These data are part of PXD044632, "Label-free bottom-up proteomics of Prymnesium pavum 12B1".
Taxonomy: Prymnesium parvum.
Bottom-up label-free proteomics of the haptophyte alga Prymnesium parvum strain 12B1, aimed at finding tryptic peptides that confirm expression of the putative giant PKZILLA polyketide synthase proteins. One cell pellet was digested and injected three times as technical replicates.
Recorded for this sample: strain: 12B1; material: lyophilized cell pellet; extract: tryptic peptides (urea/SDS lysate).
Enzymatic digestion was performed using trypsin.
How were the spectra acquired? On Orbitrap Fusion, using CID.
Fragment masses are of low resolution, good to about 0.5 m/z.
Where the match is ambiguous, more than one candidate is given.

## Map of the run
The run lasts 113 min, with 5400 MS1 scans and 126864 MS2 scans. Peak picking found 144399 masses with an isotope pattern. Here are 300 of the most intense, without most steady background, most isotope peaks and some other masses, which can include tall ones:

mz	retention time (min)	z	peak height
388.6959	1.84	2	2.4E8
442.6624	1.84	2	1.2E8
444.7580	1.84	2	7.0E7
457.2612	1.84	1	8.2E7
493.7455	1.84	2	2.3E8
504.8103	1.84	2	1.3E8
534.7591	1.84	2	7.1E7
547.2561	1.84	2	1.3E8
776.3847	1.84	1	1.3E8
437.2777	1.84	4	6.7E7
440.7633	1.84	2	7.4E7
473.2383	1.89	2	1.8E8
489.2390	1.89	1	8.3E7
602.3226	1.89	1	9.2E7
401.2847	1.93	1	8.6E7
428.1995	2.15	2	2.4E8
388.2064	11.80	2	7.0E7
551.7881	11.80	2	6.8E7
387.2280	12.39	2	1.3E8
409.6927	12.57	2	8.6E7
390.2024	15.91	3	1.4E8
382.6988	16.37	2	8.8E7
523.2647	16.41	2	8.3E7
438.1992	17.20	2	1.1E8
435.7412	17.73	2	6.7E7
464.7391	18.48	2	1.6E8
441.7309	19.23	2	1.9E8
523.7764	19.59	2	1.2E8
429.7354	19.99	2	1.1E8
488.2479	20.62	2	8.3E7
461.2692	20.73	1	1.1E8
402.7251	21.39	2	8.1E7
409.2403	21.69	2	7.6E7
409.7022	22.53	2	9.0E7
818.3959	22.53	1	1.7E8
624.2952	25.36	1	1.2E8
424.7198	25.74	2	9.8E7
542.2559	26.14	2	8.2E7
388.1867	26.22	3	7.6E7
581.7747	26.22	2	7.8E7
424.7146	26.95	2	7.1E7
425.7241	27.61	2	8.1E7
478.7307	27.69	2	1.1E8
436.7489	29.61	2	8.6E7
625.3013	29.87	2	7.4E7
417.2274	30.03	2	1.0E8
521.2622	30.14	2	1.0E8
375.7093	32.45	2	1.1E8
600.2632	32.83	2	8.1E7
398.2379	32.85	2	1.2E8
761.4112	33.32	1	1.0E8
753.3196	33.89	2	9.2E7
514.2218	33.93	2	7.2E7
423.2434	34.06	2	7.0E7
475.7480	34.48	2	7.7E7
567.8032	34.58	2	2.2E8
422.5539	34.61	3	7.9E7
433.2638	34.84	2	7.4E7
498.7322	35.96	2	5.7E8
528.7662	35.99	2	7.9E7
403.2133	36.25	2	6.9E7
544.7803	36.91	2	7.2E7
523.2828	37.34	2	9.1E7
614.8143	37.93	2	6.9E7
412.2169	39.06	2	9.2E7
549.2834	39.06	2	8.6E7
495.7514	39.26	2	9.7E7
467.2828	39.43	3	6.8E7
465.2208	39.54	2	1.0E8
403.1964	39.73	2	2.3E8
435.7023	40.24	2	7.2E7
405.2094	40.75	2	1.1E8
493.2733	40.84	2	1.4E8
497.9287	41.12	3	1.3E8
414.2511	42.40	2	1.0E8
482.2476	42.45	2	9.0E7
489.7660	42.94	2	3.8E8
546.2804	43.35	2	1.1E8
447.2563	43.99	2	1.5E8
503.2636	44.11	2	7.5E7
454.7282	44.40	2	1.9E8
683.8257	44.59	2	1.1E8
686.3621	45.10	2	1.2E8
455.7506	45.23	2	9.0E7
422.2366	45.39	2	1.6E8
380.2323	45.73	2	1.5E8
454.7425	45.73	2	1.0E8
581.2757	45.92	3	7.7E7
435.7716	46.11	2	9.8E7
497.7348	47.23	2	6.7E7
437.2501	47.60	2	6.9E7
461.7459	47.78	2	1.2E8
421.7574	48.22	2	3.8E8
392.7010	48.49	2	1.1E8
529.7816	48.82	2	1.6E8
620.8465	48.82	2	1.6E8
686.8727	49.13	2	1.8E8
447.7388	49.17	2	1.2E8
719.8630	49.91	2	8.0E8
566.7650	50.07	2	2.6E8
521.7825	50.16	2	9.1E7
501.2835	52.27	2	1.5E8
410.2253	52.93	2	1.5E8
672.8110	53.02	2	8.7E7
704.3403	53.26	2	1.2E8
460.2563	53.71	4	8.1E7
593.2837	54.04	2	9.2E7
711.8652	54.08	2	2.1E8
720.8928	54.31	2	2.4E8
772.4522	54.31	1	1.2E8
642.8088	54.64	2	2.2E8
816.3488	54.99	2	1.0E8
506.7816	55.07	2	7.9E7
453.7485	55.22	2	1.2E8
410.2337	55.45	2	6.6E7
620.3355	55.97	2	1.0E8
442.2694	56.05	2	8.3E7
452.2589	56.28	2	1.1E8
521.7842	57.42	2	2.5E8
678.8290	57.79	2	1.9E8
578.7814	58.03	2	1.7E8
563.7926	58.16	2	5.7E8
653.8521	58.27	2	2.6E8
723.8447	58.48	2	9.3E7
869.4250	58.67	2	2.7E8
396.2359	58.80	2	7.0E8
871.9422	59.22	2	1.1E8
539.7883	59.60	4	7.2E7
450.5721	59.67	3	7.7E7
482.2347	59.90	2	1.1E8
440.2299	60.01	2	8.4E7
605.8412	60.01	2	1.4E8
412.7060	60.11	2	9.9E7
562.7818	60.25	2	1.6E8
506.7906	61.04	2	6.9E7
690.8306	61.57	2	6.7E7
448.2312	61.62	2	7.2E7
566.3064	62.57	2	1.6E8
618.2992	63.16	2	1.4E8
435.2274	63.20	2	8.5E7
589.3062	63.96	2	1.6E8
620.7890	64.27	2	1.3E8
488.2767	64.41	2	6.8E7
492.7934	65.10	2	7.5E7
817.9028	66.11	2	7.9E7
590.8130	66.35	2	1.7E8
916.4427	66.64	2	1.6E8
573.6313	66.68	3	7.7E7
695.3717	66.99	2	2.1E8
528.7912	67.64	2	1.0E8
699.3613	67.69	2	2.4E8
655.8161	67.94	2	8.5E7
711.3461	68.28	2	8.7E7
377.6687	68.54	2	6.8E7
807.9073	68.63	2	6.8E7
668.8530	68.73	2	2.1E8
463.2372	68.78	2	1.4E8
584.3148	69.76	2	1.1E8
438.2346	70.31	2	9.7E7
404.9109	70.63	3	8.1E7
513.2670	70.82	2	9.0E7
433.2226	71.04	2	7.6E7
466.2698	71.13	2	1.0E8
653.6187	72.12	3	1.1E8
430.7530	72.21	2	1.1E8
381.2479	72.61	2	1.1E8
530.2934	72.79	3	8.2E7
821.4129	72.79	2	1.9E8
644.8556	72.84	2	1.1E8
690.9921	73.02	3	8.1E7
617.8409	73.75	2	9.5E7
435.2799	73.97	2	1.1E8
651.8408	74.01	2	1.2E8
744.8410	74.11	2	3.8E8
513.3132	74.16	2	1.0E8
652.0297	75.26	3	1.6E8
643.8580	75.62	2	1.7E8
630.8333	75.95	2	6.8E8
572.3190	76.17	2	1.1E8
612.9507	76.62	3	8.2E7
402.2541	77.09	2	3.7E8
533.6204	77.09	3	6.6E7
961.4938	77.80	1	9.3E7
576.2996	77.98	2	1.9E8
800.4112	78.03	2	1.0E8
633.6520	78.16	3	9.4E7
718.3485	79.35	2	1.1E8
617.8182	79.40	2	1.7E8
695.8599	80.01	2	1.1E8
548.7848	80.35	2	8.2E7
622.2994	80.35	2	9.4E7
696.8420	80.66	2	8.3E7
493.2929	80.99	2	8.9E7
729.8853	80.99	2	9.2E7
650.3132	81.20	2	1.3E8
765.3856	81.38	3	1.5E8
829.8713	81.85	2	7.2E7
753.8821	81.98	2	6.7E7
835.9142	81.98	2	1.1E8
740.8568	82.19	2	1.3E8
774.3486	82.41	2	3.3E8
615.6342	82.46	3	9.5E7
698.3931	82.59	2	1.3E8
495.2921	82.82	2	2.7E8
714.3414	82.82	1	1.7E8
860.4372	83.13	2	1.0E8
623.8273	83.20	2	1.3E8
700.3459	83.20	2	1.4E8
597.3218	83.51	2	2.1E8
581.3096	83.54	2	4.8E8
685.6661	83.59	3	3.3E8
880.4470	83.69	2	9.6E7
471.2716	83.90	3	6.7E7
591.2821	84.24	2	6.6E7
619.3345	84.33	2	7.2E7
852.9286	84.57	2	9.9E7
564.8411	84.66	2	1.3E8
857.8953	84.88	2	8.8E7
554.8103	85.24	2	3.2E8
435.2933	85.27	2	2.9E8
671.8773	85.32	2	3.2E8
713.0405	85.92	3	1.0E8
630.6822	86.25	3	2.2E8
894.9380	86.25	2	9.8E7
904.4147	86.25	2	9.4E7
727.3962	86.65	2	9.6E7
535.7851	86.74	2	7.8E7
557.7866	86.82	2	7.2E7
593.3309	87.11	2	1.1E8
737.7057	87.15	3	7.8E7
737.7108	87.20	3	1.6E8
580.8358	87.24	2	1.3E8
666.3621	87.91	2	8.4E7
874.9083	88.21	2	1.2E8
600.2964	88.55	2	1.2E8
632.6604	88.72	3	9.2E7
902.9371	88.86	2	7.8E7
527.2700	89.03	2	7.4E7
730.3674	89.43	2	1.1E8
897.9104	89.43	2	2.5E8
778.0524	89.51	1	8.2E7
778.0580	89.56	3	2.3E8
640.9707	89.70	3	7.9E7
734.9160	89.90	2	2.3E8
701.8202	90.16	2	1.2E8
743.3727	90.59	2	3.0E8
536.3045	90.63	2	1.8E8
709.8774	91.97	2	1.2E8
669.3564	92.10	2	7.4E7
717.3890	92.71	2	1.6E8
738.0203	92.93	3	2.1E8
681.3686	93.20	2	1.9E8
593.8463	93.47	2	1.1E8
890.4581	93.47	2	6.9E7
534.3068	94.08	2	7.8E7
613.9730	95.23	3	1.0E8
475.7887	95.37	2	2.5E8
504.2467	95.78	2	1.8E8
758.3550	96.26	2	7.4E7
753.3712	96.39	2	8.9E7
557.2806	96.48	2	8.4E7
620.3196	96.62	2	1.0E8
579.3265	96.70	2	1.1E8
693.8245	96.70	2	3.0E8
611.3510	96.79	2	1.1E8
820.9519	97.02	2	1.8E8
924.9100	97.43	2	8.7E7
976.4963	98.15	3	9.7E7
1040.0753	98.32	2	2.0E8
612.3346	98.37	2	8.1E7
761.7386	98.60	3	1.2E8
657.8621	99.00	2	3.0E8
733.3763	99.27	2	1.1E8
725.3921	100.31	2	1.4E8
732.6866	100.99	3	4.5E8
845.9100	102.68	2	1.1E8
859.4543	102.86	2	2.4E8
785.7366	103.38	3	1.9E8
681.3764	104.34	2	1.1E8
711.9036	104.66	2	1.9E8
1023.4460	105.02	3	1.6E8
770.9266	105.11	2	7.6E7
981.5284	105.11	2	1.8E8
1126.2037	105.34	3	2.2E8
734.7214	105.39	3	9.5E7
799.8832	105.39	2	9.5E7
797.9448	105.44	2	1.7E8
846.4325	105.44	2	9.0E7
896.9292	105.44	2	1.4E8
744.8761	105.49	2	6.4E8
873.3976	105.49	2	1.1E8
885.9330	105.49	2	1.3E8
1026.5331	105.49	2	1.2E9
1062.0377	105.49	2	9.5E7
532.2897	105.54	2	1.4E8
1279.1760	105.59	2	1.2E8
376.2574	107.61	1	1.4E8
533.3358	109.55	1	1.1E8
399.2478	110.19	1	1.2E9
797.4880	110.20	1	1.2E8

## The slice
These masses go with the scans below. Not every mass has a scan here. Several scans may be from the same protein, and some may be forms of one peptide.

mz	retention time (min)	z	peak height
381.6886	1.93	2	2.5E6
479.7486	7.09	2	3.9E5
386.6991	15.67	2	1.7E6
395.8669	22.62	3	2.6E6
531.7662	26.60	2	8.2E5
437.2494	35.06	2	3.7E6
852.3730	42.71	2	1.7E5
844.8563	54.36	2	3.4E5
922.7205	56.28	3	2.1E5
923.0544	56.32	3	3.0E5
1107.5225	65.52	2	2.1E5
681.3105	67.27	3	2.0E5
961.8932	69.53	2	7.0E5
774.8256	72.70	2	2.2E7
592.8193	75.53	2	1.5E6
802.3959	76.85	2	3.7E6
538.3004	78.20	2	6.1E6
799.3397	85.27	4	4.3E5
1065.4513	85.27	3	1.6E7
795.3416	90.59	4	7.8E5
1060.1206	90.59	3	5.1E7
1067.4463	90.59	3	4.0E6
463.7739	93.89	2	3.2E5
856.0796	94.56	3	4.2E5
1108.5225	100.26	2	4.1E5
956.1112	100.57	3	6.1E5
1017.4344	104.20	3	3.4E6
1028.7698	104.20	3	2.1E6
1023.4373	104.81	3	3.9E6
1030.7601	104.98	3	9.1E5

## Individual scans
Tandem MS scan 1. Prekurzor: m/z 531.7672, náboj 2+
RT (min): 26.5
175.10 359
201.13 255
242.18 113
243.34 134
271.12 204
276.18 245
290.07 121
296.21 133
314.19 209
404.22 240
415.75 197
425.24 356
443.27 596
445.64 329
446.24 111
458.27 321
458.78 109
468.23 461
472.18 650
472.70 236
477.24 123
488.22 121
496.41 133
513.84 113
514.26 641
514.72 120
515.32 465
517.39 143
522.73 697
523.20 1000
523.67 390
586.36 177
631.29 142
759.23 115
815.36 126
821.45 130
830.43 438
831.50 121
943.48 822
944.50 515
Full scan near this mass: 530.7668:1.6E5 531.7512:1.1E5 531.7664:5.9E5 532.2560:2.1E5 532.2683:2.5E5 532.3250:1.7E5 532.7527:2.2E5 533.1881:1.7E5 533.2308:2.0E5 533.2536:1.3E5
First choice: IKESQEDIT
Match probability: 95%
Identified fragments: 242.18 is b2; 415.75 is b7^2; 458.27 is b4; 477.24 is y4; 523.20 is p-H2O^2; 586.36 is b5; 821.45 is y7; 830.43 is b7; 831.50 is b7 isotope; 943.48 is b8; 944.50 is b8 isotope

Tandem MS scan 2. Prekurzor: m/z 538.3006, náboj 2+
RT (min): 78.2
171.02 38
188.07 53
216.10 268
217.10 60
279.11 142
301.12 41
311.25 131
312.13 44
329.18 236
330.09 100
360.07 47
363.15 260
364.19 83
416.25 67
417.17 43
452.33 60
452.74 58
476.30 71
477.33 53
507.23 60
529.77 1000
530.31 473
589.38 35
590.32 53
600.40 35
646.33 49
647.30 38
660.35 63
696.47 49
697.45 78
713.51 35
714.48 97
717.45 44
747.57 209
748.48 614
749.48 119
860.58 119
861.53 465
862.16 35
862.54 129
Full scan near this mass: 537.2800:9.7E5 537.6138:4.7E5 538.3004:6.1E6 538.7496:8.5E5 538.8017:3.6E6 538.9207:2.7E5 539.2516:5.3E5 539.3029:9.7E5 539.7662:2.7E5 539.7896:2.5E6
First choice: NTISAILSEK
Match probability: 99%
Identified fragments: 188.07 is a2; 216.10 is b2; 301.12 is a3; 311.25 is b3-H2O; 329.18 is b3; 363.15 is y3; 364.19 is y3 isotope; 416.25 is b4; 476.30 is y4; 529.77 is p-H2O^2; 589.38 is y5; 600.40 is b6; 660.35 is y6; 696.47 is b7-NH3; 713.51 is b7; 747.57 is y7; 860.58 is y8

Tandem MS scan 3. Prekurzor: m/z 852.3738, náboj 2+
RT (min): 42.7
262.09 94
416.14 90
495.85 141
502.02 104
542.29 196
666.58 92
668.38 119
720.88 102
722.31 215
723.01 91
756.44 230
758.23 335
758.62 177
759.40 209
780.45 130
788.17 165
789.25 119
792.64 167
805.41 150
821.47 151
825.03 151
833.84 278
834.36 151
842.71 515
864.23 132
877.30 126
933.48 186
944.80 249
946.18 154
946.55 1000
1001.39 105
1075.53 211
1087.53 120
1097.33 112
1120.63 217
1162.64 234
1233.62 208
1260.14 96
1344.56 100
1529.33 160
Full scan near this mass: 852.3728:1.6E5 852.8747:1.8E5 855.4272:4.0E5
First choice: PAAC(+57.02)AASEPGC(+57.02)LQTDR
Match probability: 90%
Identified fragments: 542.29 is b6; 758.23 is b8; 792.64 is y6; 946.55 is y8; 1075.53 is y9; 1162.64 is y10; 1233.62 is y11

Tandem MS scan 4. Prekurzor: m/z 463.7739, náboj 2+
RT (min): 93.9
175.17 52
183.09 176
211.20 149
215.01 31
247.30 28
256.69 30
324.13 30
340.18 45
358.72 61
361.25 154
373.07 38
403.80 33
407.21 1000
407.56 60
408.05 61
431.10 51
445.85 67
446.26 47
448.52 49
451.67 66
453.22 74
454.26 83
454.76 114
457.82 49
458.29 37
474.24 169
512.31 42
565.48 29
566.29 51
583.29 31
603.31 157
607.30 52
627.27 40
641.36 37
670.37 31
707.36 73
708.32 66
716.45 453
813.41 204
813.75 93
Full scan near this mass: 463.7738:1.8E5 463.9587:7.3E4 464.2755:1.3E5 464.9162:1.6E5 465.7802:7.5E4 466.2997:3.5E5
First choice: LPLELWR
Match probability: 95%
Identified fragments: 175.17 is y1; 183.09 is a2; 211.20 is b2; 324.13 is b3; 358.72 is y5^2; 361.25 is y2; 407.21 is y6^2; 453.22 is b4; 454.76 is p-H2O^2; 474.24 is y3; 566.29 is b5; 603.31 is y4; 716.45 is y5; 813.41 is y6

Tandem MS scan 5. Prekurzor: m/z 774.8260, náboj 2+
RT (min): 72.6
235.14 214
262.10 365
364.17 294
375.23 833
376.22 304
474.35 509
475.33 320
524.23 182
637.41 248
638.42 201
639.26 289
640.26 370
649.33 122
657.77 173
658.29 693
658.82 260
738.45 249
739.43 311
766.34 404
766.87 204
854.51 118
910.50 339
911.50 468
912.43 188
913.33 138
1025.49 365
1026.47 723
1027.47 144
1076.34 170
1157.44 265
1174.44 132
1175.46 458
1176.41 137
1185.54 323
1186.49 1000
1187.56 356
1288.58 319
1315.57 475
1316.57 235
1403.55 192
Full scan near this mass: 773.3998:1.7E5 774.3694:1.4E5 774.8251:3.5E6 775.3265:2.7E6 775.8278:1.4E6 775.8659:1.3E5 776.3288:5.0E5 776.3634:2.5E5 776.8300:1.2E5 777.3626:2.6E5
First choice: SFEC(+57.02)DGDTYVLDK
Match probability: 99%
Identified fragments: 235.14 is b2; 262.10 is y2; 364.17 is b3; 375.23 is y3; 376.22 is y3 isotope; 474.35 is y4; 524.23 is b4; 637.41 is y5; 639.26 is b5; 657.77 is y11^2; 738.45 is y6; 910.50 is y8; 1025.49 is y9; 1157.44 is b10-NH3; 1174.44 is b10; 1185.54 is y10

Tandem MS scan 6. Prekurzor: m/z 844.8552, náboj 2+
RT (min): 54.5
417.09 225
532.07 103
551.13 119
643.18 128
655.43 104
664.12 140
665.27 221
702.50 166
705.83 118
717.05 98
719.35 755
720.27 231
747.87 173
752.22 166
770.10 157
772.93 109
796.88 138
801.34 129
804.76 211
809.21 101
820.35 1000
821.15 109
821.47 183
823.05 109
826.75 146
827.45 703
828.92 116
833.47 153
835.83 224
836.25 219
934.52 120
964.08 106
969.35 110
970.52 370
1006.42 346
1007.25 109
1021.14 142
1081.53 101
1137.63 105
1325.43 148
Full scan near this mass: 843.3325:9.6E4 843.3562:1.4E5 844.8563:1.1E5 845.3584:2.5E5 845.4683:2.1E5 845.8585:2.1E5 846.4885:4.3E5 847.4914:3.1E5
First choice: AYETSMSVTPADEC(+57.02)K
Match probability: 99%
Identified fragments: 551.13 is y4; 665.27 is b6-H2O; 719.35 is y6; 720.27 is y6 isotope; 752.22 is b7-H2O; 770.10 is b7; 820.35 is y7; 835.83 is p-H2O^2; 970.52 is b9; 1006.42 is y9; 1007.25 is y9 isotope; 1137.63 is y10; 1325.43 is y12

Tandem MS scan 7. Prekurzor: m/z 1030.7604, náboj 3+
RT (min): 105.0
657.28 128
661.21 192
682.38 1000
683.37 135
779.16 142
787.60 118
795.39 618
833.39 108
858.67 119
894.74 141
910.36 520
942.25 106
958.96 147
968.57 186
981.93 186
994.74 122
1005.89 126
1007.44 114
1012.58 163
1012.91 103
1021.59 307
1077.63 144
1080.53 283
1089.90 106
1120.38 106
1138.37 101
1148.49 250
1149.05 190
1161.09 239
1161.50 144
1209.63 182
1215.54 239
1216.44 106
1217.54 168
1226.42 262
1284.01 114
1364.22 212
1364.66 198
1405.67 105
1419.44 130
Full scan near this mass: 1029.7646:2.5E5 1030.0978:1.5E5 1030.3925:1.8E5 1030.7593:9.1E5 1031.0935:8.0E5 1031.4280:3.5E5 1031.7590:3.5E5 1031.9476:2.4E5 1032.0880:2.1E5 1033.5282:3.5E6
First choice: SFEC(+57.02)DGDTYVLDKAEEEGIDLPYSC(+57.02)R and a sodium ion in place of a proton (+21.982 Da), position not fixed by the fragments
Match probability: 40%
Competing matches: none of these, 60%
Identified fragments: 661.21 is b5; 682.38 is y5; 683.37 is y5 isotope; 795.39 is y6; 910.36 is y7; 1005.89 is b17^2; 1080.53 is y9; 1148.49 is b20^2; 1209.63 is y10; 1215.54 is y21^2; 1284.01 is y22^2; 1364.22 is y23^2

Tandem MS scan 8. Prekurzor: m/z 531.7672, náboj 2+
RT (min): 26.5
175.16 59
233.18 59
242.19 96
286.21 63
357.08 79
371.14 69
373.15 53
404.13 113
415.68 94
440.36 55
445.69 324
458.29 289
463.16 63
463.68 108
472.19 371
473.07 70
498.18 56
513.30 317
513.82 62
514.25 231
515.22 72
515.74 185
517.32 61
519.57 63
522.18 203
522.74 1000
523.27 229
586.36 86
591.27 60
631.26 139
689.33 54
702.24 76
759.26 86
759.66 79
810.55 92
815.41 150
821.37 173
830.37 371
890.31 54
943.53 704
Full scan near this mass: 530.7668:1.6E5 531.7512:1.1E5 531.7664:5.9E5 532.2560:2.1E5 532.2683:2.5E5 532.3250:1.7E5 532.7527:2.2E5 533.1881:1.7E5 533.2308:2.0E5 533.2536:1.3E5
The same precursor as scan 1 and at about the same time. The peaks in common include that scan's b2, b4, b5, b7, b7^2, b8 and y7.
First choice: IKESQEDIT
Match probability: 99%
Identified fragments: 233.18 is y2; 242.19 is b2; 371.14 is b3; 415.68 is b7^2; 440.36 is b4-H2O; 458.29 is b4; 472.19 is b8^2; 522.74 is p-H2O^2; 586.36 is b5; 821.37 is y7; 830.37 is b7; 943.53 is b8

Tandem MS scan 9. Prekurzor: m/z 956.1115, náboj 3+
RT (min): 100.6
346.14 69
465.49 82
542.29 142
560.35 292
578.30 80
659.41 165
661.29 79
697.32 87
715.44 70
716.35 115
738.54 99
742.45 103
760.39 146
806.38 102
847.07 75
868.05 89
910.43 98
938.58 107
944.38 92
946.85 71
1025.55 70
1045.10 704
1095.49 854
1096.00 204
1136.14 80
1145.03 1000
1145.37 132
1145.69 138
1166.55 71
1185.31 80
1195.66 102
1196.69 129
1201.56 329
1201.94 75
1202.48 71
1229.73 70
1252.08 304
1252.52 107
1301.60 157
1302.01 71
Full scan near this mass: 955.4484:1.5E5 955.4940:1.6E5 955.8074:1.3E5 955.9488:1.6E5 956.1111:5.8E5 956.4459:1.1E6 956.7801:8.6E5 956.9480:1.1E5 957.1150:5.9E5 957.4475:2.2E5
Relative to scan 5, the neutral mass is about 1317.68 Da heavier. The peaks in common include that scan's y6, y8, y9 and y10.
First choice: YTVTLVTPEGEKSFEC(+57.02)DGDTYVLDK
Match probability: 99%
Identified fragments: 346.14 is b3-H2O; 560.35 is b5-H2O; 578.30 is b5; 659.41 is b6-H2O; 697.32 is y18^3; 738.54 is y6; 760.39 is b7-H2O; 910.43 is y8; 1025.55 is y9; 1045.10 is y18^2; 1095.49 is y19^2; 1136.14 is y20-H2O^2; 1145.03 is y20^2; 1185.31 is y10; 1201.56 is y21^2; 1252.08 is y22^2; 1301.60 is y23^2

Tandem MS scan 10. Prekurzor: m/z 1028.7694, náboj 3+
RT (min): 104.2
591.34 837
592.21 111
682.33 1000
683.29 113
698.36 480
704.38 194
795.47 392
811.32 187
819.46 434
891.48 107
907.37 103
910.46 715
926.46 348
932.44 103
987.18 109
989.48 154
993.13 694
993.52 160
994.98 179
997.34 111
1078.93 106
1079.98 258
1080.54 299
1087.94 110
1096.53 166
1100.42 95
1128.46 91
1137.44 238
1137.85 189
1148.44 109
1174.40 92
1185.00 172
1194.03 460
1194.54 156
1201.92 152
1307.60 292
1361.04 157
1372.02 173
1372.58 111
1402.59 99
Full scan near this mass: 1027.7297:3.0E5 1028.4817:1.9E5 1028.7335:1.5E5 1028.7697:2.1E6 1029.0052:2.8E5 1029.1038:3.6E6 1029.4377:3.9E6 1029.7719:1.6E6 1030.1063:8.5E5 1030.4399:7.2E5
First choice: SFEC(+57.02)DGDTYVLDKAEEEGIDLP(+15.99)YSC(+57.02)R
Match probability: 35%
Competing matches: none of these, 65%
Identified fragments: 698.36 is y5; 811.32 is b7; 926.46 is y7; 994.98 is b17^2; 1079.98 is b19^2; 1096.53 is y9; 1137.44 is b20^2 or y19^2; 1174.40 is b10; 1194.03 is b21^2; 1361.04 is y23^2; 1402.59 is b12

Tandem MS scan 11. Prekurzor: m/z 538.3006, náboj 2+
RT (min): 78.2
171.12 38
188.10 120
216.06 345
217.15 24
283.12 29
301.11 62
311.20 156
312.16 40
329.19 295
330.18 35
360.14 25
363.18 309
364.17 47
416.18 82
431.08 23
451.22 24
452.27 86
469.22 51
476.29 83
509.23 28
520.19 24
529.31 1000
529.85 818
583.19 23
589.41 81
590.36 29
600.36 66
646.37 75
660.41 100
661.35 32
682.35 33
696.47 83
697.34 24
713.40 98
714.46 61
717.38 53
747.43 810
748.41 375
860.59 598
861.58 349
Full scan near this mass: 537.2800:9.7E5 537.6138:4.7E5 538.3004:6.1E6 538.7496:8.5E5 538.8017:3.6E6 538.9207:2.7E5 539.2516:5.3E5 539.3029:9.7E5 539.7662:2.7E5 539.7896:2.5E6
The same precursor as scan 2 and at about the same time. The peaks in common include scan 2's b6, b7, y3, y4, y5, y6, y7 and y8.
First choice: NTISAILSEK
Match probability: 99%
Identified fragments: 188.10 is a2; 216.06 is b2; 301.11 is a3; 311.20 is b3-H2O; 329.19 is b3; 363.18 is y3; 364.17 is y3 isotope; 416.18 is b4; 469.22 is b5-H2O; 476.29 is y4; 529.31 is p-H2O^2; 589.41 is y5; 590.36 is y5 isotope; 600.36 is b6; 660.41 is y6; 661.35 is y6 isotope; 696.47 is b7-NH3; 697.34 is b7-NH3 isotope; 713.40 is b7; 747.43 is y7; 748.41 is y7 isotope; 860.59 is y8; 861.58 is y8 isotope

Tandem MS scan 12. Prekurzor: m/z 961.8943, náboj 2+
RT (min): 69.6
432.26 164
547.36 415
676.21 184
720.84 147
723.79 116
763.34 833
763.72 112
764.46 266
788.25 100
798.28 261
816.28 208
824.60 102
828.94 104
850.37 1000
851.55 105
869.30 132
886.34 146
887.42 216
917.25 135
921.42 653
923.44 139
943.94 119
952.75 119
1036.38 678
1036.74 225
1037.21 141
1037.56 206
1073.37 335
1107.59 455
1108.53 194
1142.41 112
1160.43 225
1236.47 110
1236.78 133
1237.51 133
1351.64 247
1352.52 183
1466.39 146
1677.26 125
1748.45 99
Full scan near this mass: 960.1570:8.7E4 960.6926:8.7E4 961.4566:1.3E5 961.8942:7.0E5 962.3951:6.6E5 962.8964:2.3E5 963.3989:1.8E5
First choice: LVDEDDEADASSEDWAR
Match probability: 99%
Identified fragments: 432.26 is y3; 547.36 is y4; 676.21 is y5; 763.34 is y6; 788.25 is a7; 798.28 is b7-H2O or y14^2; 816.28 is b7; 850.37 is y7; 851.55 is y7 isotope; 869.30 is b8-H2O; 887.42 is b8; 921.42 is y8; 952.75 is p-H2O^2; 1036.38 is y9; 1073.37 is b10; 1107.59 is y10; 1108.53 is y10 isotope; 1142.41 is b11-H2O; 1160.43 is b11; 1236.47 is y11; 1351.64 is y12; 1352.52 is y12 isotope; 1466.39 is y13; 1748.45 is b16

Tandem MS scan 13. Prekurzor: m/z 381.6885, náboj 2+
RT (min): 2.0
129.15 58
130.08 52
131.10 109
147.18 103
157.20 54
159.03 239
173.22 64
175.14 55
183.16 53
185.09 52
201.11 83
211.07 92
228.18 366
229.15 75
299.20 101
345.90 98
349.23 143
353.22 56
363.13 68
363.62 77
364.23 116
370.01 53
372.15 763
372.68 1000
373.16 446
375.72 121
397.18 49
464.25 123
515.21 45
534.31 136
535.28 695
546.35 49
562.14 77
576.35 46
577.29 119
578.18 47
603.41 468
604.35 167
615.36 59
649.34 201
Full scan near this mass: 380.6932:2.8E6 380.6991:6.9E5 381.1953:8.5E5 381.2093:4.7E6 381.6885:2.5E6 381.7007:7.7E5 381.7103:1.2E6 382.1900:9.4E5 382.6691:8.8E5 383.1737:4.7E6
First choice: INADSSR
Match probability: 80%
Competing matches: none of these, 20%
Identified fragments: 157.20 is y1-H2O; 175.14 is y1; 211.07 is b2-NH3; 228.18 is b2; 299.20 is b3; 349.23 is y3; 372.68 is p-H2O^2; 397.18 is b4-NH3; 464.25 is y4; 535.28 is y5; 649.34 is y6

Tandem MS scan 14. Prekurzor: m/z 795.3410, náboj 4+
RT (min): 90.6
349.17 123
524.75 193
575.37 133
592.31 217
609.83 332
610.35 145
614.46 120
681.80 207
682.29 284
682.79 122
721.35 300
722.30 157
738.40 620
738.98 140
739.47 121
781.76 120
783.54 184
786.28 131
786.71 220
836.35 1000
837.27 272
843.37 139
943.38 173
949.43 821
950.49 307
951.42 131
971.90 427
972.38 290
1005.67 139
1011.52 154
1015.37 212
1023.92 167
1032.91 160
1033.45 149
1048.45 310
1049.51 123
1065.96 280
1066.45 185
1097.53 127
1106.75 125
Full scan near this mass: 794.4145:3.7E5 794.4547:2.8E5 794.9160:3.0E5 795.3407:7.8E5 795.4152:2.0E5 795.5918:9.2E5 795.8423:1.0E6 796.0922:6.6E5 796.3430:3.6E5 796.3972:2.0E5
First choice: AGAC(+57.02)STC(+57.02)AGIVTSGTVDQSDGSFLDEDQMAK
Match probability: 90%
Identified fragments: 349.17 is y3; 575.37 is y5-NH3 or b12^2; 592.31 is y5; 721.35 is y6; 722.30 is y6 isotope; 738.40 is b16-H2O^2; 836.35 is y7 or b9; 843.37 is y15^2; 943.38 is y17^2; 949.43 is y8 or b10; 971.90 is y18^2; 1015.37 is y19^2; 1032.91 is b22-H2O^2; 1048.45 is b11; 1049.51 is b11 isotope; 1065.96 is y20^2; 1106.75 is y21-H2O^2 or b23-H2O^2

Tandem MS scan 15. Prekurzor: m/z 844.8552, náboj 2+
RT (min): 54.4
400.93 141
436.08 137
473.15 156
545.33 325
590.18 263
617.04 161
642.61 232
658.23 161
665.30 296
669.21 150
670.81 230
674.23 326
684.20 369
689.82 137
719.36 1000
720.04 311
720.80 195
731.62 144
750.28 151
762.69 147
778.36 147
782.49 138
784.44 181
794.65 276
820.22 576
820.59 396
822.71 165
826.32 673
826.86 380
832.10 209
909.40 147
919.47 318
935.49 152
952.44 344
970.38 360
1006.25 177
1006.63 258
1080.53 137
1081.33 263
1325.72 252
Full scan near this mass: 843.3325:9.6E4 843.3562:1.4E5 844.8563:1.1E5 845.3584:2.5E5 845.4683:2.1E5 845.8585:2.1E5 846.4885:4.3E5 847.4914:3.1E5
The same precursor as scan 6 and at about the same time. Shared peaks include scan 6's b9, y6, y7, y9 and y12.
First choice: AYETSMSVTPADEC(+57.02)K
Match probability: 90%
Identified fragments: 436.08 is y3; 665.30 is b6-H2O; 719.36 is y6; 820.22 is y7; 919.47 is y8; 952.44 is b9-H2O; 970.38 is b9; 1006.63 is y9; 1325.72 is y12

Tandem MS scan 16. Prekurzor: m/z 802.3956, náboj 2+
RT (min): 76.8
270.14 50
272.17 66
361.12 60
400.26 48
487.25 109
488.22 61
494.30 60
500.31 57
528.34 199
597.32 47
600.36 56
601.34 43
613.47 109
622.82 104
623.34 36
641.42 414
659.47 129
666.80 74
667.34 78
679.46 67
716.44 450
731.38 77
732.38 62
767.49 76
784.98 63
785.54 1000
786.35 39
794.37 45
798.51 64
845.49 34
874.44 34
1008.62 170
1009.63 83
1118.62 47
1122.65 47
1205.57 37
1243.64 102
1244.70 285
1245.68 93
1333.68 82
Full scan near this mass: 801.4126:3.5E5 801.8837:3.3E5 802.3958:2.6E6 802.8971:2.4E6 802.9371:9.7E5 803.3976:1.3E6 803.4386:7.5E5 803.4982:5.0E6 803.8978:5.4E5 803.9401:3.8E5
First choice: SC(+57.02)LPNSTIMLSQPR
Match probability: 99%
Identified fragments: 272.17 is y2; 361.12 is b3; 400.26 is y3; 487.25 is y4; 600.36 is y5; 613.47 is y11-H2O^2; 622.82 is y11^2; 641.42 is b6-H2O; 659.47 is b6; 731.38 is y6; 845.49 is a8; 1243.64 is y11

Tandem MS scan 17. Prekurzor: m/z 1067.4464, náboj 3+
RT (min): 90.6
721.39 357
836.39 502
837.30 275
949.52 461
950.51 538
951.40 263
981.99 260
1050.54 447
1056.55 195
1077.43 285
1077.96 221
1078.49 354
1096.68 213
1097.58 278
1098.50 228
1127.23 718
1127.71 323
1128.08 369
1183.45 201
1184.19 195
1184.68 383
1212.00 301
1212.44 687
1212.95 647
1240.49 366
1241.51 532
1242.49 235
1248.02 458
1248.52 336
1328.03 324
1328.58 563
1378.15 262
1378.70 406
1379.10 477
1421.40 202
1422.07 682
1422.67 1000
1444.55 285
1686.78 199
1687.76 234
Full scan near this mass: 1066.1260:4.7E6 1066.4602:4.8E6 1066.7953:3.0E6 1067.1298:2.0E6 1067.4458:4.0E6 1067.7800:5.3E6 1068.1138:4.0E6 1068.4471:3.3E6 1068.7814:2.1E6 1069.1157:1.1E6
First choice: AGAC(+57.02)STC(+57.02)AGIVTSGTVDQSDGSFLDEDQMAK with a sodium ion in place of a proton (+21.982 Da); the site is not settled
Match probability: 40%
Competing matches: none of these, 60%
Identified fragments: 721.39 is y6; 836.39 is y7 or b9; 949.52 is y8; 1077.43 is y20^2; 1096.68 is y9; 1212.00 is y23^2; 1240.49 is y11 or b25^2; 1421.40 is y27^2

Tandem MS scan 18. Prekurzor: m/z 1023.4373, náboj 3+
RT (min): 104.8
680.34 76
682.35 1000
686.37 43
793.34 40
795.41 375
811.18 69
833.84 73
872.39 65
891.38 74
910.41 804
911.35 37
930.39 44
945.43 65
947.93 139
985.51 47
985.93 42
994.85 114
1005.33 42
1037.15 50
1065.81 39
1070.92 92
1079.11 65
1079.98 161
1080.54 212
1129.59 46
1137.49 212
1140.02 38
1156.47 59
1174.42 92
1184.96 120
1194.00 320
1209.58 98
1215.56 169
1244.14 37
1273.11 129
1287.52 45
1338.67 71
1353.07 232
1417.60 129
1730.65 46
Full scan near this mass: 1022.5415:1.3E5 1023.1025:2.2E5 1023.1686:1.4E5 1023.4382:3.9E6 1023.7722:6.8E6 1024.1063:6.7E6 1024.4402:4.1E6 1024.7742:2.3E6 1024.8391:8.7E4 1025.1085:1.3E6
First choice: SFEC(+57.02)DGDTYVLDKAEEEGIDLPYSC(+57.02)R
Match probability: 99%
Identified fragments: 682.35 is y5; 793.34 is b7-H2O; 795.41 is y6; 811.18 is b7; 833.84 is y14^2; 891.38 is y15^2; 910.41 is y7; 911.35 is y7 isotope; 930.39 is b16^2; 945.43 is y24^3; 947.93 is y16^2; 985.93 is b17-H2O^2; 994.85 is b17^2; 1079.11 is y18^2; 1079.98 is b19^2; 1080.54 is y9; 1129.59 is y19^2; 1137.49 is b20^2; 1156.47 is b10-H2O; 1174.42 is b10; 1184.96 is b21-H2O^2; 1194.00 is b21^2; 1209.58 is y10; 1215.56 is y21^2; 1273.11 is y22^2; 1287.52 is b11; 1338.67 is y11; 1353.07 is y23^2; 1417.60 is y24^2; 1730.65 is b15

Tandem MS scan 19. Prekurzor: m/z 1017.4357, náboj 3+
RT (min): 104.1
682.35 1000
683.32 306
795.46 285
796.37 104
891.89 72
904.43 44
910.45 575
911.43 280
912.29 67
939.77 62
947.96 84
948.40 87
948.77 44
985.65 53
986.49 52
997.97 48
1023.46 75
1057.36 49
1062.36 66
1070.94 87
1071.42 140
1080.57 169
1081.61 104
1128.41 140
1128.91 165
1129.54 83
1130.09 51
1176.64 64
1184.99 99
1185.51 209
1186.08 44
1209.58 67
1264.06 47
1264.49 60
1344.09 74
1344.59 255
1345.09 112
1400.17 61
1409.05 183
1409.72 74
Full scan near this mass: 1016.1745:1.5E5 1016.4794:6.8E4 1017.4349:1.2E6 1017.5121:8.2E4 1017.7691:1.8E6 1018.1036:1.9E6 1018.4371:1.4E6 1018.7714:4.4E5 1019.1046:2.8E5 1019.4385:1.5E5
First choice: SFEC(+57.02)D(-18.01)GDTYVLDKAEEEGIDLPYSC(+57.02)R
Match probability: 40%
Competing matches: SFEC(+57.02)DGD(-18.01)TYVLDKAEEEGIDLPYSC(+57.02)R, 40%; none of these, 20%
These differ only in where the modification sits.
Identified fragments for the first candidate: 682.35 is y5; 683.32 is y5 isotope; 795.46 is y6; 796.37 is y6 isotope; 910.45 is y7; 911.43 is y7 isotope; 948.40 is y16^2; 1023.46 is y8; 1057.36 is b9; 1071.42 is b19^2; 1080.57 is y9; 1081.61 is y9 isotope; 1128.41 is b20^2 or a10; 1185.51 is b21^2; 1209.58 is y10; 1264.06 is y22^2; 1344.09 is y23^2; 1409.05 is y24^2

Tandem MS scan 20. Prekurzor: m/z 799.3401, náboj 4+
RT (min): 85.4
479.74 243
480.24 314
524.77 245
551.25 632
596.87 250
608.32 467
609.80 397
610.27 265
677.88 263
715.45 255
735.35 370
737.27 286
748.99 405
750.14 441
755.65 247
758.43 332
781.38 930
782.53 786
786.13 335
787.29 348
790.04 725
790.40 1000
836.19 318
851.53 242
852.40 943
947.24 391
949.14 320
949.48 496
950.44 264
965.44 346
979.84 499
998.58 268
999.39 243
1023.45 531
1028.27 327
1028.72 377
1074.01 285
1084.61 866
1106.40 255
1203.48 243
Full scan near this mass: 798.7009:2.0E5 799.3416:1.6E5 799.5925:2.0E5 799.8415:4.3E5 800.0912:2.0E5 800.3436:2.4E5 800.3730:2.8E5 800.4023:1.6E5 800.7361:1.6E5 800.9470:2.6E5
Against scan 14, this peptide measures about 16.00 Da heavier. Moved by the same mass, divided by the ion's charge: that scan's y5 to 608.32, y6 to 737.27, y15^2 to 851.53, y18^2 to 979.84, y19^2 to 1023.45.
First choice: AGAC(+57.02)STC(+57.02)AGIVTSGTVDQSDGSFLDEDQM(+15.99)AK
Match probability: 90%
Identified fragments: 524.77 is b11^2; 608.32 is y5; 737.27 is y6; 836.19 is b9; 851.53 is y15^2; 852.40 is y7; 949.48 is b10; 950.44 is b10 isotope; 965.44 is y8; 979.84 is y18^2; 998.58 is b21^2; 1023.45 is y19^2; 1074.01 is y20^2; 1106.40 is b23-H2O^2

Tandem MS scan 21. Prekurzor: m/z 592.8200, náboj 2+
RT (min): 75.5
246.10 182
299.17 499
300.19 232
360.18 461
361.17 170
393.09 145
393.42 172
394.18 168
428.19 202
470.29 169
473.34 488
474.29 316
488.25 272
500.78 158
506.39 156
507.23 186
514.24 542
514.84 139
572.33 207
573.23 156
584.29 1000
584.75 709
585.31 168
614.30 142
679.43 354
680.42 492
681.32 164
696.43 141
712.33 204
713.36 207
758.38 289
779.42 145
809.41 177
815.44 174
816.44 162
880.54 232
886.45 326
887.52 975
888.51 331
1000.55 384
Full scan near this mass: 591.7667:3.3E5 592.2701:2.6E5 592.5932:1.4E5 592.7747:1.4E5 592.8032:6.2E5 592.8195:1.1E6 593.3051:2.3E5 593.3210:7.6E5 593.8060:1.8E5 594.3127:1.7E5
First choice: NAIENAVLNAR
Match probability: 99%
Identified fragments: 246.10 is y2; 299.17 is b3; 360.18 is y3; 428.19 is b4; 473.34 is y4; 500.78 is y9^2; 572.33 is y5; 584.75 is p-NH3^2; 712.33 is b7; 886.45 is y8

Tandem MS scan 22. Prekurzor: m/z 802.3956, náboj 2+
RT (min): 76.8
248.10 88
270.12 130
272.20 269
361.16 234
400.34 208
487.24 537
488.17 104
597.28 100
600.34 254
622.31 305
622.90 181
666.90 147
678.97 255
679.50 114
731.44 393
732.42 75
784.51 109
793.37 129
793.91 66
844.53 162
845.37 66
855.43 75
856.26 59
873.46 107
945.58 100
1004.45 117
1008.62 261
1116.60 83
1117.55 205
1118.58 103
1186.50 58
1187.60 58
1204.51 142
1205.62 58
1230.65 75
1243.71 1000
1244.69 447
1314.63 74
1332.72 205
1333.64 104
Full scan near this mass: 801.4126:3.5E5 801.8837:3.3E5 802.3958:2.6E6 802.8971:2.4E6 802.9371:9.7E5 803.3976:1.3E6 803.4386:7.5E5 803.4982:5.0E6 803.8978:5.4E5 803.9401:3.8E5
Same precursor as scan 16 and at about the same time. The peaks in common include that scan's b3, y2, y3, y4, y5, y6 and y11.
First choice: SC(+57.02)LPNSTIMLSQPR
Match probability: 99%
Identified fragments: 248.10 is b2; 272.20 is y2; 361.16 is b3; 400.34 is y3; 487.24 is y4; 488.17 is y4 isotope; 600.34 is y5; 622.31 is y11^2; 678.97 is y12^2; 731.44 is y6; 793.37 is p-H2O^2; 844.53 is y7; 845.37 is y7 isotope; 855.43 is b8-H2O; 873.46 is b8; 945.58 is y8; 1004.45 is b9; 1117.55 is b10; 1118.58 is b10 isotope; 1186.50 is b11-H2O; 1187.60 is b11-NH3; 1204.51 is b11; 1205.62 is b11 isotope; 1243.71 is y11; 1244.69 is y11 isotope; 1314.63 is b12-H2O; 1332.72 is b12; 1333.64 is b12 isotope

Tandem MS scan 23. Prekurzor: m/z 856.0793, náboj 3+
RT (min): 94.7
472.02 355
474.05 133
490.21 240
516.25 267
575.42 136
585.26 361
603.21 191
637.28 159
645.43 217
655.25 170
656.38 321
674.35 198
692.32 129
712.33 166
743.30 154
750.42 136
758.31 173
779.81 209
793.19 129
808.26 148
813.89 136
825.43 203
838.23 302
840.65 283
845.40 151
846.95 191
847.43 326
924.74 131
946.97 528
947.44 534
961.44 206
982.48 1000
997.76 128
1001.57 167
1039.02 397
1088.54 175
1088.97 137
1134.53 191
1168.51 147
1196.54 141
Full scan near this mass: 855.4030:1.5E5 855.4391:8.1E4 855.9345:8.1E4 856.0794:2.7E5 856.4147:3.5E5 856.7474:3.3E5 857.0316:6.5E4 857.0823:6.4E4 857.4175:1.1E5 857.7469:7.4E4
First choice: ETC(+57.02)VLAPDC(+57.02)HGLVLDQLEGNAVR
Match probability: 99%
Identified fragments: 490.21 is b4; 516.25 is y5; 585.26 is b5-H2O; 603.21 is b5; 645.43 is y6; 656.38 is b6-H2O; 674.35 is b6; 692.32 is y13^2; 758.31 is y7; 947.44 is y17^2; 961.44 is b17^2; 982.48 is y18^2; 1001.57 is y9; 1039.02 is y19^2; 1088.54 is y20^2; 1168.51 is y21^2; 1196.54 is b22^2 or y11-NH3

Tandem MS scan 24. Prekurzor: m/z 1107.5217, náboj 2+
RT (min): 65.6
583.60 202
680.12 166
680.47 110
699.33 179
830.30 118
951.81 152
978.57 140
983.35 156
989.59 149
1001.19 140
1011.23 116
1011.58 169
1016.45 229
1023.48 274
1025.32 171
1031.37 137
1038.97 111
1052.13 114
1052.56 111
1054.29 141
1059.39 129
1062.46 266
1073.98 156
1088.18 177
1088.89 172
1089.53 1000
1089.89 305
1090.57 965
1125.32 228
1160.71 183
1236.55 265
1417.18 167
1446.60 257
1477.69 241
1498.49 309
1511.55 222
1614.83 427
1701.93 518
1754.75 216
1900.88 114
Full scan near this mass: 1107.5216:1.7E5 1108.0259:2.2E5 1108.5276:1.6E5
First choice: AQNGAASPAPIAIADESSDETAK
Match probability: 90%
Identified fragments: 583.60 is y11^2; 978.57 is b11; 1052.56 is y10; 1236.55 is y12; 1446.60 is y14; 1477.69 is b16; 1614.83 is y16; 1701.93 is y17; 1754.75 is y18-H2O; 1900.88 is y20

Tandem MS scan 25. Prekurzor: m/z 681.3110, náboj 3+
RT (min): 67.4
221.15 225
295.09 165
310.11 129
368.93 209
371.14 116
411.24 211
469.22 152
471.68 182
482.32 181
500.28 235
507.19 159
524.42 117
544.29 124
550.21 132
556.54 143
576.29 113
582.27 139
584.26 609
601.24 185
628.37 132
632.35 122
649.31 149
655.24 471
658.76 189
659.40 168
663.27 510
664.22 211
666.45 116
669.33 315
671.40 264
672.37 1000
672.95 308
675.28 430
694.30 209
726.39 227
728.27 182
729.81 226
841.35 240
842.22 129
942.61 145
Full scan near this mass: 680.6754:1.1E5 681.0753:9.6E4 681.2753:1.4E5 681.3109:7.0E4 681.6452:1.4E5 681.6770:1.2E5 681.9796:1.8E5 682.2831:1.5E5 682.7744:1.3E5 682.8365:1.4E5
First choice: LVSAHEAASAYTDAANC(+57.02)YK
Match probability: 99%
Identified fragments: 310.11 is y2; 371.14 is b4; 469.22 is b10^2; 471.68 is y8^2; 584.26 is y4; 601.24 is b12^2; 632.35 is y11^2; 655.24 is y5; 658.76 is b13^2 or y12-H2O^2; 675.28 is p-H2O^3; 694.30 is b14^2 or y13-H2O^2; 726.39 is y6; 729.81 is b15^2; 841.35 is y7; 842.22 is y7 isotope; 942.61 is y8

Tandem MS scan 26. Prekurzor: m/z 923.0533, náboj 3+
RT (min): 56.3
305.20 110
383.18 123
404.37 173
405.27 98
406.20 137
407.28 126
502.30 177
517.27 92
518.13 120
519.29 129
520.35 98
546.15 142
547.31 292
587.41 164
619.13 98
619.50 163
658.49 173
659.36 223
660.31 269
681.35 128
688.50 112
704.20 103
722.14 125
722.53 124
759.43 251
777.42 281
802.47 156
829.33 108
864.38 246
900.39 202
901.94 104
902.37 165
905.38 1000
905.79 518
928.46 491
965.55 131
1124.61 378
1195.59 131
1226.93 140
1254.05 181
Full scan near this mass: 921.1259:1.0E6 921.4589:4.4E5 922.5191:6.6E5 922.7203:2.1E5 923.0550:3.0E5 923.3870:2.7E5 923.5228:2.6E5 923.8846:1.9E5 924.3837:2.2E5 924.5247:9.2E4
First choice: LAQNEGQDGDEGEEEEAYGSANASAPK as its M+1 isotope
Match probability: 55%
Competing matches: none of these, 45%
Identified fragments: 587.41 is y6; 658.49 is y7; 802.47 is y9; 965.55 is y10; 1226.93 is b24^2

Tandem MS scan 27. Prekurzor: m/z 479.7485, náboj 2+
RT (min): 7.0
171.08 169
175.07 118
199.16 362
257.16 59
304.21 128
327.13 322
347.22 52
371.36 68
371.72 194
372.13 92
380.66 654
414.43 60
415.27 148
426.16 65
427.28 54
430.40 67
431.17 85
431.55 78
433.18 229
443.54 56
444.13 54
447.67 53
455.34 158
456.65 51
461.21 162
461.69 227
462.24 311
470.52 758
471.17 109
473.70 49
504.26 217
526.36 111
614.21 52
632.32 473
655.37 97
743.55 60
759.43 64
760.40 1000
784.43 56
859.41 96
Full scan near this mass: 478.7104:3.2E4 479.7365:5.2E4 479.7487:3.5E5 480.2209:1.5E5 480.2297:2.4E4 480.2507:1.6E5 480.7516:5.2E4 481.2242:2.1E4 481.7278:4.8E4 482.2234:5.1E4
First choice: VVQQAEER
Match probability: 99%
Identified fragments: 171.08 is a2; 175.07 is y1; 199.16 is b2; 304.21 is y2; 327.13 is b3; 371.72 is y6-H2O^2; 380.66 is y6^2; 415.27 is y3-H2O; 430.40 is y7^2; 433.18 is y3; 455.34 is b4; 470.52 is p-H2O^2; 504.26 is y4; 526.36 is b5; 614.21 is y5-H2O; 632.32 is y5; 655.37 is b6; 760.40 is y6; 784.43 is b7; 859.41 is y7

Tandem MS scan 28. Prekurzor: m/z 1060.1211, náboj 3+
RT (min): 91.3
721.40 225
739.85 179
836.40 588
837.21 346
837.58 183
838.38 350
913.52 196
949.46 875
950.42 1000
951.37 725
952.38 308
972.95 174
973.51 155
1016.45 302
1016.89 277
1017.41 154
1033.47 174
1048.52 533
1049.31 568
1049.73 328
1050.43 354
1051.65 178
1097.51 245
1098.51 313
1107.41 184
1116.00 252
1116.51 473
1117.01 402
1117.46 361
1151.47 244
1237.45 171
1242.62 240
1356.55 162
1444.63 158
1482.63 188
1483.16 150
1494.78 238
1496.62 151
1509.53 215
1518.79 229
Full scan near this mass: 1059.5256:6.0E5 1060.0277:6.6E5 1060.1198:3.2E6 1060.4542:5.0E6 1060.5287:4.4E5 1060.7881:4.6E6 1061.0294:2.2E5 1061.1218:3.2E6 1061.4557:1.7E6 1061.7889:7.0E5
First choice: AGAC(+57.02)STC(+57.02)AGIVTSGTVDQSDGSFLDEDQMAK
Match probability: 60%
Competing matches: none of these, 40%
Identified fragments: 721.40 is y6; 836.40 is y7 or b9; 949.46 is y8 or b10; 1048.52 is b11

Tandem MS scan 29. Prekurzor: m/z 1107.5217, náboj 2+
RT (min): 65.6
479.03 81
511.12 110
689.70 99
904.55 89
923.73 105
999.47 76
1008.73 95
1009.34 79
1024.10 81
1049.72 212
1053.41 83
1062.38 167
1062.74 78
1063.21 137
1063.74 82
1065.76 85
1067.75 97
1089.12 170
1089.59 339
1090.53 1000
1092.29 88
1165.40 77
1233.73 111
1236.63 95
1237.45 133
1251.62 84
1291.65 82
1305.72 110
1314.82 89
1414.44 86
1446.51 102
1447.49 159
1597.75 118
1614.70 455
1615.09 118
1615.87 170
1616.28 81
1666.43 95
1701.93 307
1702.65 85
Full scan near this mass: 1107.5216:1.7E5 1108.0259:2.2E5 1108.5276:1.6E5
Same precursor as scan 24 and at about the same time. Shared peaks include scan 24's y12, y14, y16 and y17.
First choice: AQNGAASPAPIAIADESSDETAK
Match probability: 90%
Identified fragments: 1049.72 is b12; 1165.40 is y11; 1233.73 is b14; 1236.63 is y12; 1446.51 is y14; 1597.75 is y16-NH3; 1614.70 is y16; 1701.93 is y17

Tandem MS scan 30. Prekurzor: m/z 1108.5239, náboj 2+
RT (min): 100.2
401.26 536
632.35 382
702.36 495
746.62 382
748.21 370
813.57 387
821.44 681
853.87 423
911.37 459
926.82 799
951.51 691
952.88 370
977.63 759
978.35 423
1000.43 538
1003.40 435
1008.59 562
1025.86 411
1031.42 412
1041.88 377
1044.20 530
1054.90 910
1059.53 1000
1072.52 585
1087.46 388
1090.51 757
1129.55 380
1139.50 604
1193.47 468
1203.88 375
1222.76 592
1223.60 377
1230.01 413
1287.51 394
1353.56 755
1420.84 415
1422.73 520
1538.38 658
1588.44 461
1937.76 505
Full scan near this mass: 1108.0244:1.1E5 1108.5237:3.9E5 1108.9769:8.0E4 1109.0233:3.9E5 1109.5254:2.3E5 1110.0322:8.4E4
First choice: VTYPTSDVTIETDKEEELF
Match probability: 90%
Identified fragments: 926.82 is y16^2; 1008.59 is y17^2; 1139.50 is y9; 1353.56 is y11; 1422.73 is b13; 1937.76 is b17

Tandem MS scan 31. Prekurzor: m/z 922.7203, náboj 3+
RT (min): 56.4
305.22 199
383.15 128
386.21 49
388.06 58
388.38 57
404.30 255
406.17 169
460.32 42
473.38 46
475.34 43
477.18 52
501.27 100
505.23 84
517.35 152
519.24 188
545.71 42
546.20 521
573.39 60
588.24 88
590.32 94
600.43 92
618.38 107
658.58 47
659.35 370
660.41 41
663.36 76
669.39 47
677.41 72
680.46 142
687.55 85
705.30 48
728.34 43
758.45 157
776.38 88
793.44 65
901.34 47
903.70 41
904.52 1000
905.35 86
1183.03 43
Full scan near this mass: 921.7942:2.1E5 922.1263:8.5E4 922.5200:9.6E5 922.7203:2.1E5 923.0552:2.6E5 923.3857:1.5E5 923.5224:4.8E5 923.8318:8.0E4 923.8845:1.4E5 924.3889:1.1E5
First choice: LAQNEGQDGDEGEEEEAYGSANASAPK
Match probability: 60%
Competing matches: none of these, 40%
Identified fragments: 473.38 is y5; 519.24 is y11^2; 658.58 is y7; 663.36 is b13-H2O^2; 901.34 is b17^2; 1183.03 is b23^2

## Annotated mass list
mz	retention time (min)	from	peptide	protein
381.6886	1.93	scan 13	INADSSR (uncertain)	ATP-dependent Clp protease proteolytic subunit (A0AB34JVQ2), if the peptide is right
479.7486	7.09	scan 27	VVQQAEER	Uncharacterized protein (A0AB34IZP8)
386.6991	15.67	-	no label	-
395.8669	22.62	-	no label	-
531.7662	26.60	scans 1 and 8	IKESQEDIT	Alpha-soluble NSF attachment protein (A0AB34ICI1)
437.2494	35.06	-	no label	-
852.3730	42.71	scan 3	PAAC(+57.02)AASEPGC(+57.02)LQTDR	Uncharacterized protein (A0AB34IZP8)
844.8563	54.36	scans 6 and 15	AYETSMSVTPADEC(+57.02)K	PX domain-containing protein (A0AB34JDM4)
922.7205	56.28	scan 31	LAQNEGQDGDEGEEEEAYGSANASAPK (uncertain)	Protein MON2 homolog (A0AB34IZ11), if the peptide is right
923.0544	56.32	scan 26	LAQNEGQDGDEGEEEEAYGSANASAPK as its M+1 isotope (uncertain)	Protein MON2 homolog (A0AB34IZ11), if the peptide is right
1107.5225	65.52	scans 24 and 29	AQNGAASPAPIAIADESSDETAK	Protein MON2 homolog (A0AB34IZ11)
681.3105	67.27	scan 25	LVSAHEAASAYTDAANC(+57.02)YK	Alpha-soluble NSF attachment protein (A0AB34ICI1)
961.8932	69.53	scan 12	LVDEDDEADASSEDWAR	PX domain-containing protein (A0AB34JDM4)
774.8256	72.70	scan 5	SFEC(+57.02)DGDTYVLDK	Ferredoxin (A0AB34JKM0)
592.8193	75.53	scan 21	NAIENAVLNAR	50S ribosomal protein L22, chloroplastic (A0AB34JAA6)
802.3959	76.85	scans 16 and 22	SC(+57.02)LPNSTIMLSQPR	ATP-dependent Clp protease proteolytic subunit (A0AB34JVQ2)
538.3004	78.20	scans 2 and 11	NTISAILSEK	ATP-dependent Clp protease proteolytic subunit (A0AB34JVQ2)
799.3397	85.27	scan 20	AGAC(+57.02)STC(+57.02)AGIVTSGTVDQSDGSFLDEDQM(+15.99)AK	Ferredoxin (A0AB34JKM0)
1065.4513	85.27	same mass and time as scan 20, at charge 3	AGAC(+57.02)STC(+57.02)AGIVTSGTVDQSDGSFLDEDQM(+15.99)AK	Ferredoxin (A0AB34JKM0)
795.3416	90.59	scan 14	AGAC(+57.02)STC(+57.02)AGIVTSGTVDQSDGSFLDEDQMAK	Ferredoxin (A0AB34JKM0)
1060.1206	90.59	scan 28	AGAC(+57.02)STC(+57.02)AGIVTSGTVDQSDGSFLDEDQMAK (uncertain)	Ferredoxin (A0AB34JKM0), if the peptide is right
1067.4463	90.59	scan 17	AGAC(+57.02)STC(+57.02)AGIVTSGTVDQSDGSFLDEDQMAK with a sodium ion in place of a proton (+21.982 Da); the site is not settled (only a guess)	Ferredoxin (A0AB34JKM0), if the peptide is right
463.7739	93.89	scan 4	LPLELWR	Protein MON2 homolog (A0AB34IZ11)
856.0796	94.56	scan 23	ETC(+57.02)VLAPDC(+57.02)HGLVLDQLEGNAVR	PX domain-containing protein (A0AB34JDM4)
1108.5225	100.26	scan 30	VTYPTSDVTIETDKEEELF	Ferredoxin (A0AB34JKM0)
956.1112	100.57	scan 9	YTVTLVTPEGEKSFEC(+57.02)DGDTYVLDK	Ferredoxin (A0AB34JKM0)
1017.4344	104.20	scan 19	SFEC(+57.02)D(-18.01)GDTYVLDKAEEEGIDLPYSC(+57.02)R (only a guess)	Ferredoxin (A0AB34JKM0), if the peptide is right
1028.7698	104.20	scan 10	SFEC(+57.02)DGDTYVLDKAEEEGIDLP(+15.99)YSC(+57.02)R (only a guess)	Ferredoxin (A0AB34JKM0), if the peptide is right
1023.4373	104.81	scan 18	SFEC(+57.02)DGDTYVLDKAEEEGIDLPYSC(+57.02)R	Ferredoxin (A0AB34JKM0)
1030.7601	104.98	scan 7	SFEC(+57.02)DGDTYVLDKAEEEGIDLPYSC(+57.02)R with a sodium ion in place of a proton (+21.982 Da); the site is not settled (only a guess)	Ferredoxin (A0AB34JKM0), if the peptide is right

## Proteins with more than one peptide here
- Scans 1, 8 and 25: 2 peptides of Alpha-soluble NSF attachment protein (AB1Y20_016969, A0AB34ICI1). These scans cover residues 67-85 and 279-287 of its 287 residues.
- Scans 2, 11, 16 and 22: 2 peptides of ATP-dependent Clp protease proteolytic subunit (AB1Y20_019818, A0AB34JVQ2). These scans cover residues 163-176 and 198-207 of its 256 residues. Scan 13 may belong here too.
- Scans 3 and 27: 2 peptides of Uncharacterized protein (AB1Y20_006898, A0AB34IZP8). These scans cover residues 108-115 and 348-363 of its 518 residues.
- Scans 4, 24 and 29: 2 peptides of Protein MON2 homolog (AB1Y20_007511, A0AB34IZ11). These scans cover residues 1331-1337 and 1681-1703 of its 1822 residues. Scans 26 and 31 may belong here too.
- Scans 5, 9, 14, 18, 20 and 30: 5 peptides of Ferredoxin (AB1Y20_021597, A0AB34JKM0). These scans cover residues 94-162 and 169-187 of its 187 residues. Scans 7, 10, 17, 19 and 28 may belong here too.
- Scans 6, 12, 15 and 23: 3 peptides of PX domain-containing protein (AB1Y20_023357, A0AB34JDM4). These scans cover residues 336-352 and 429-466 of its 499 residues.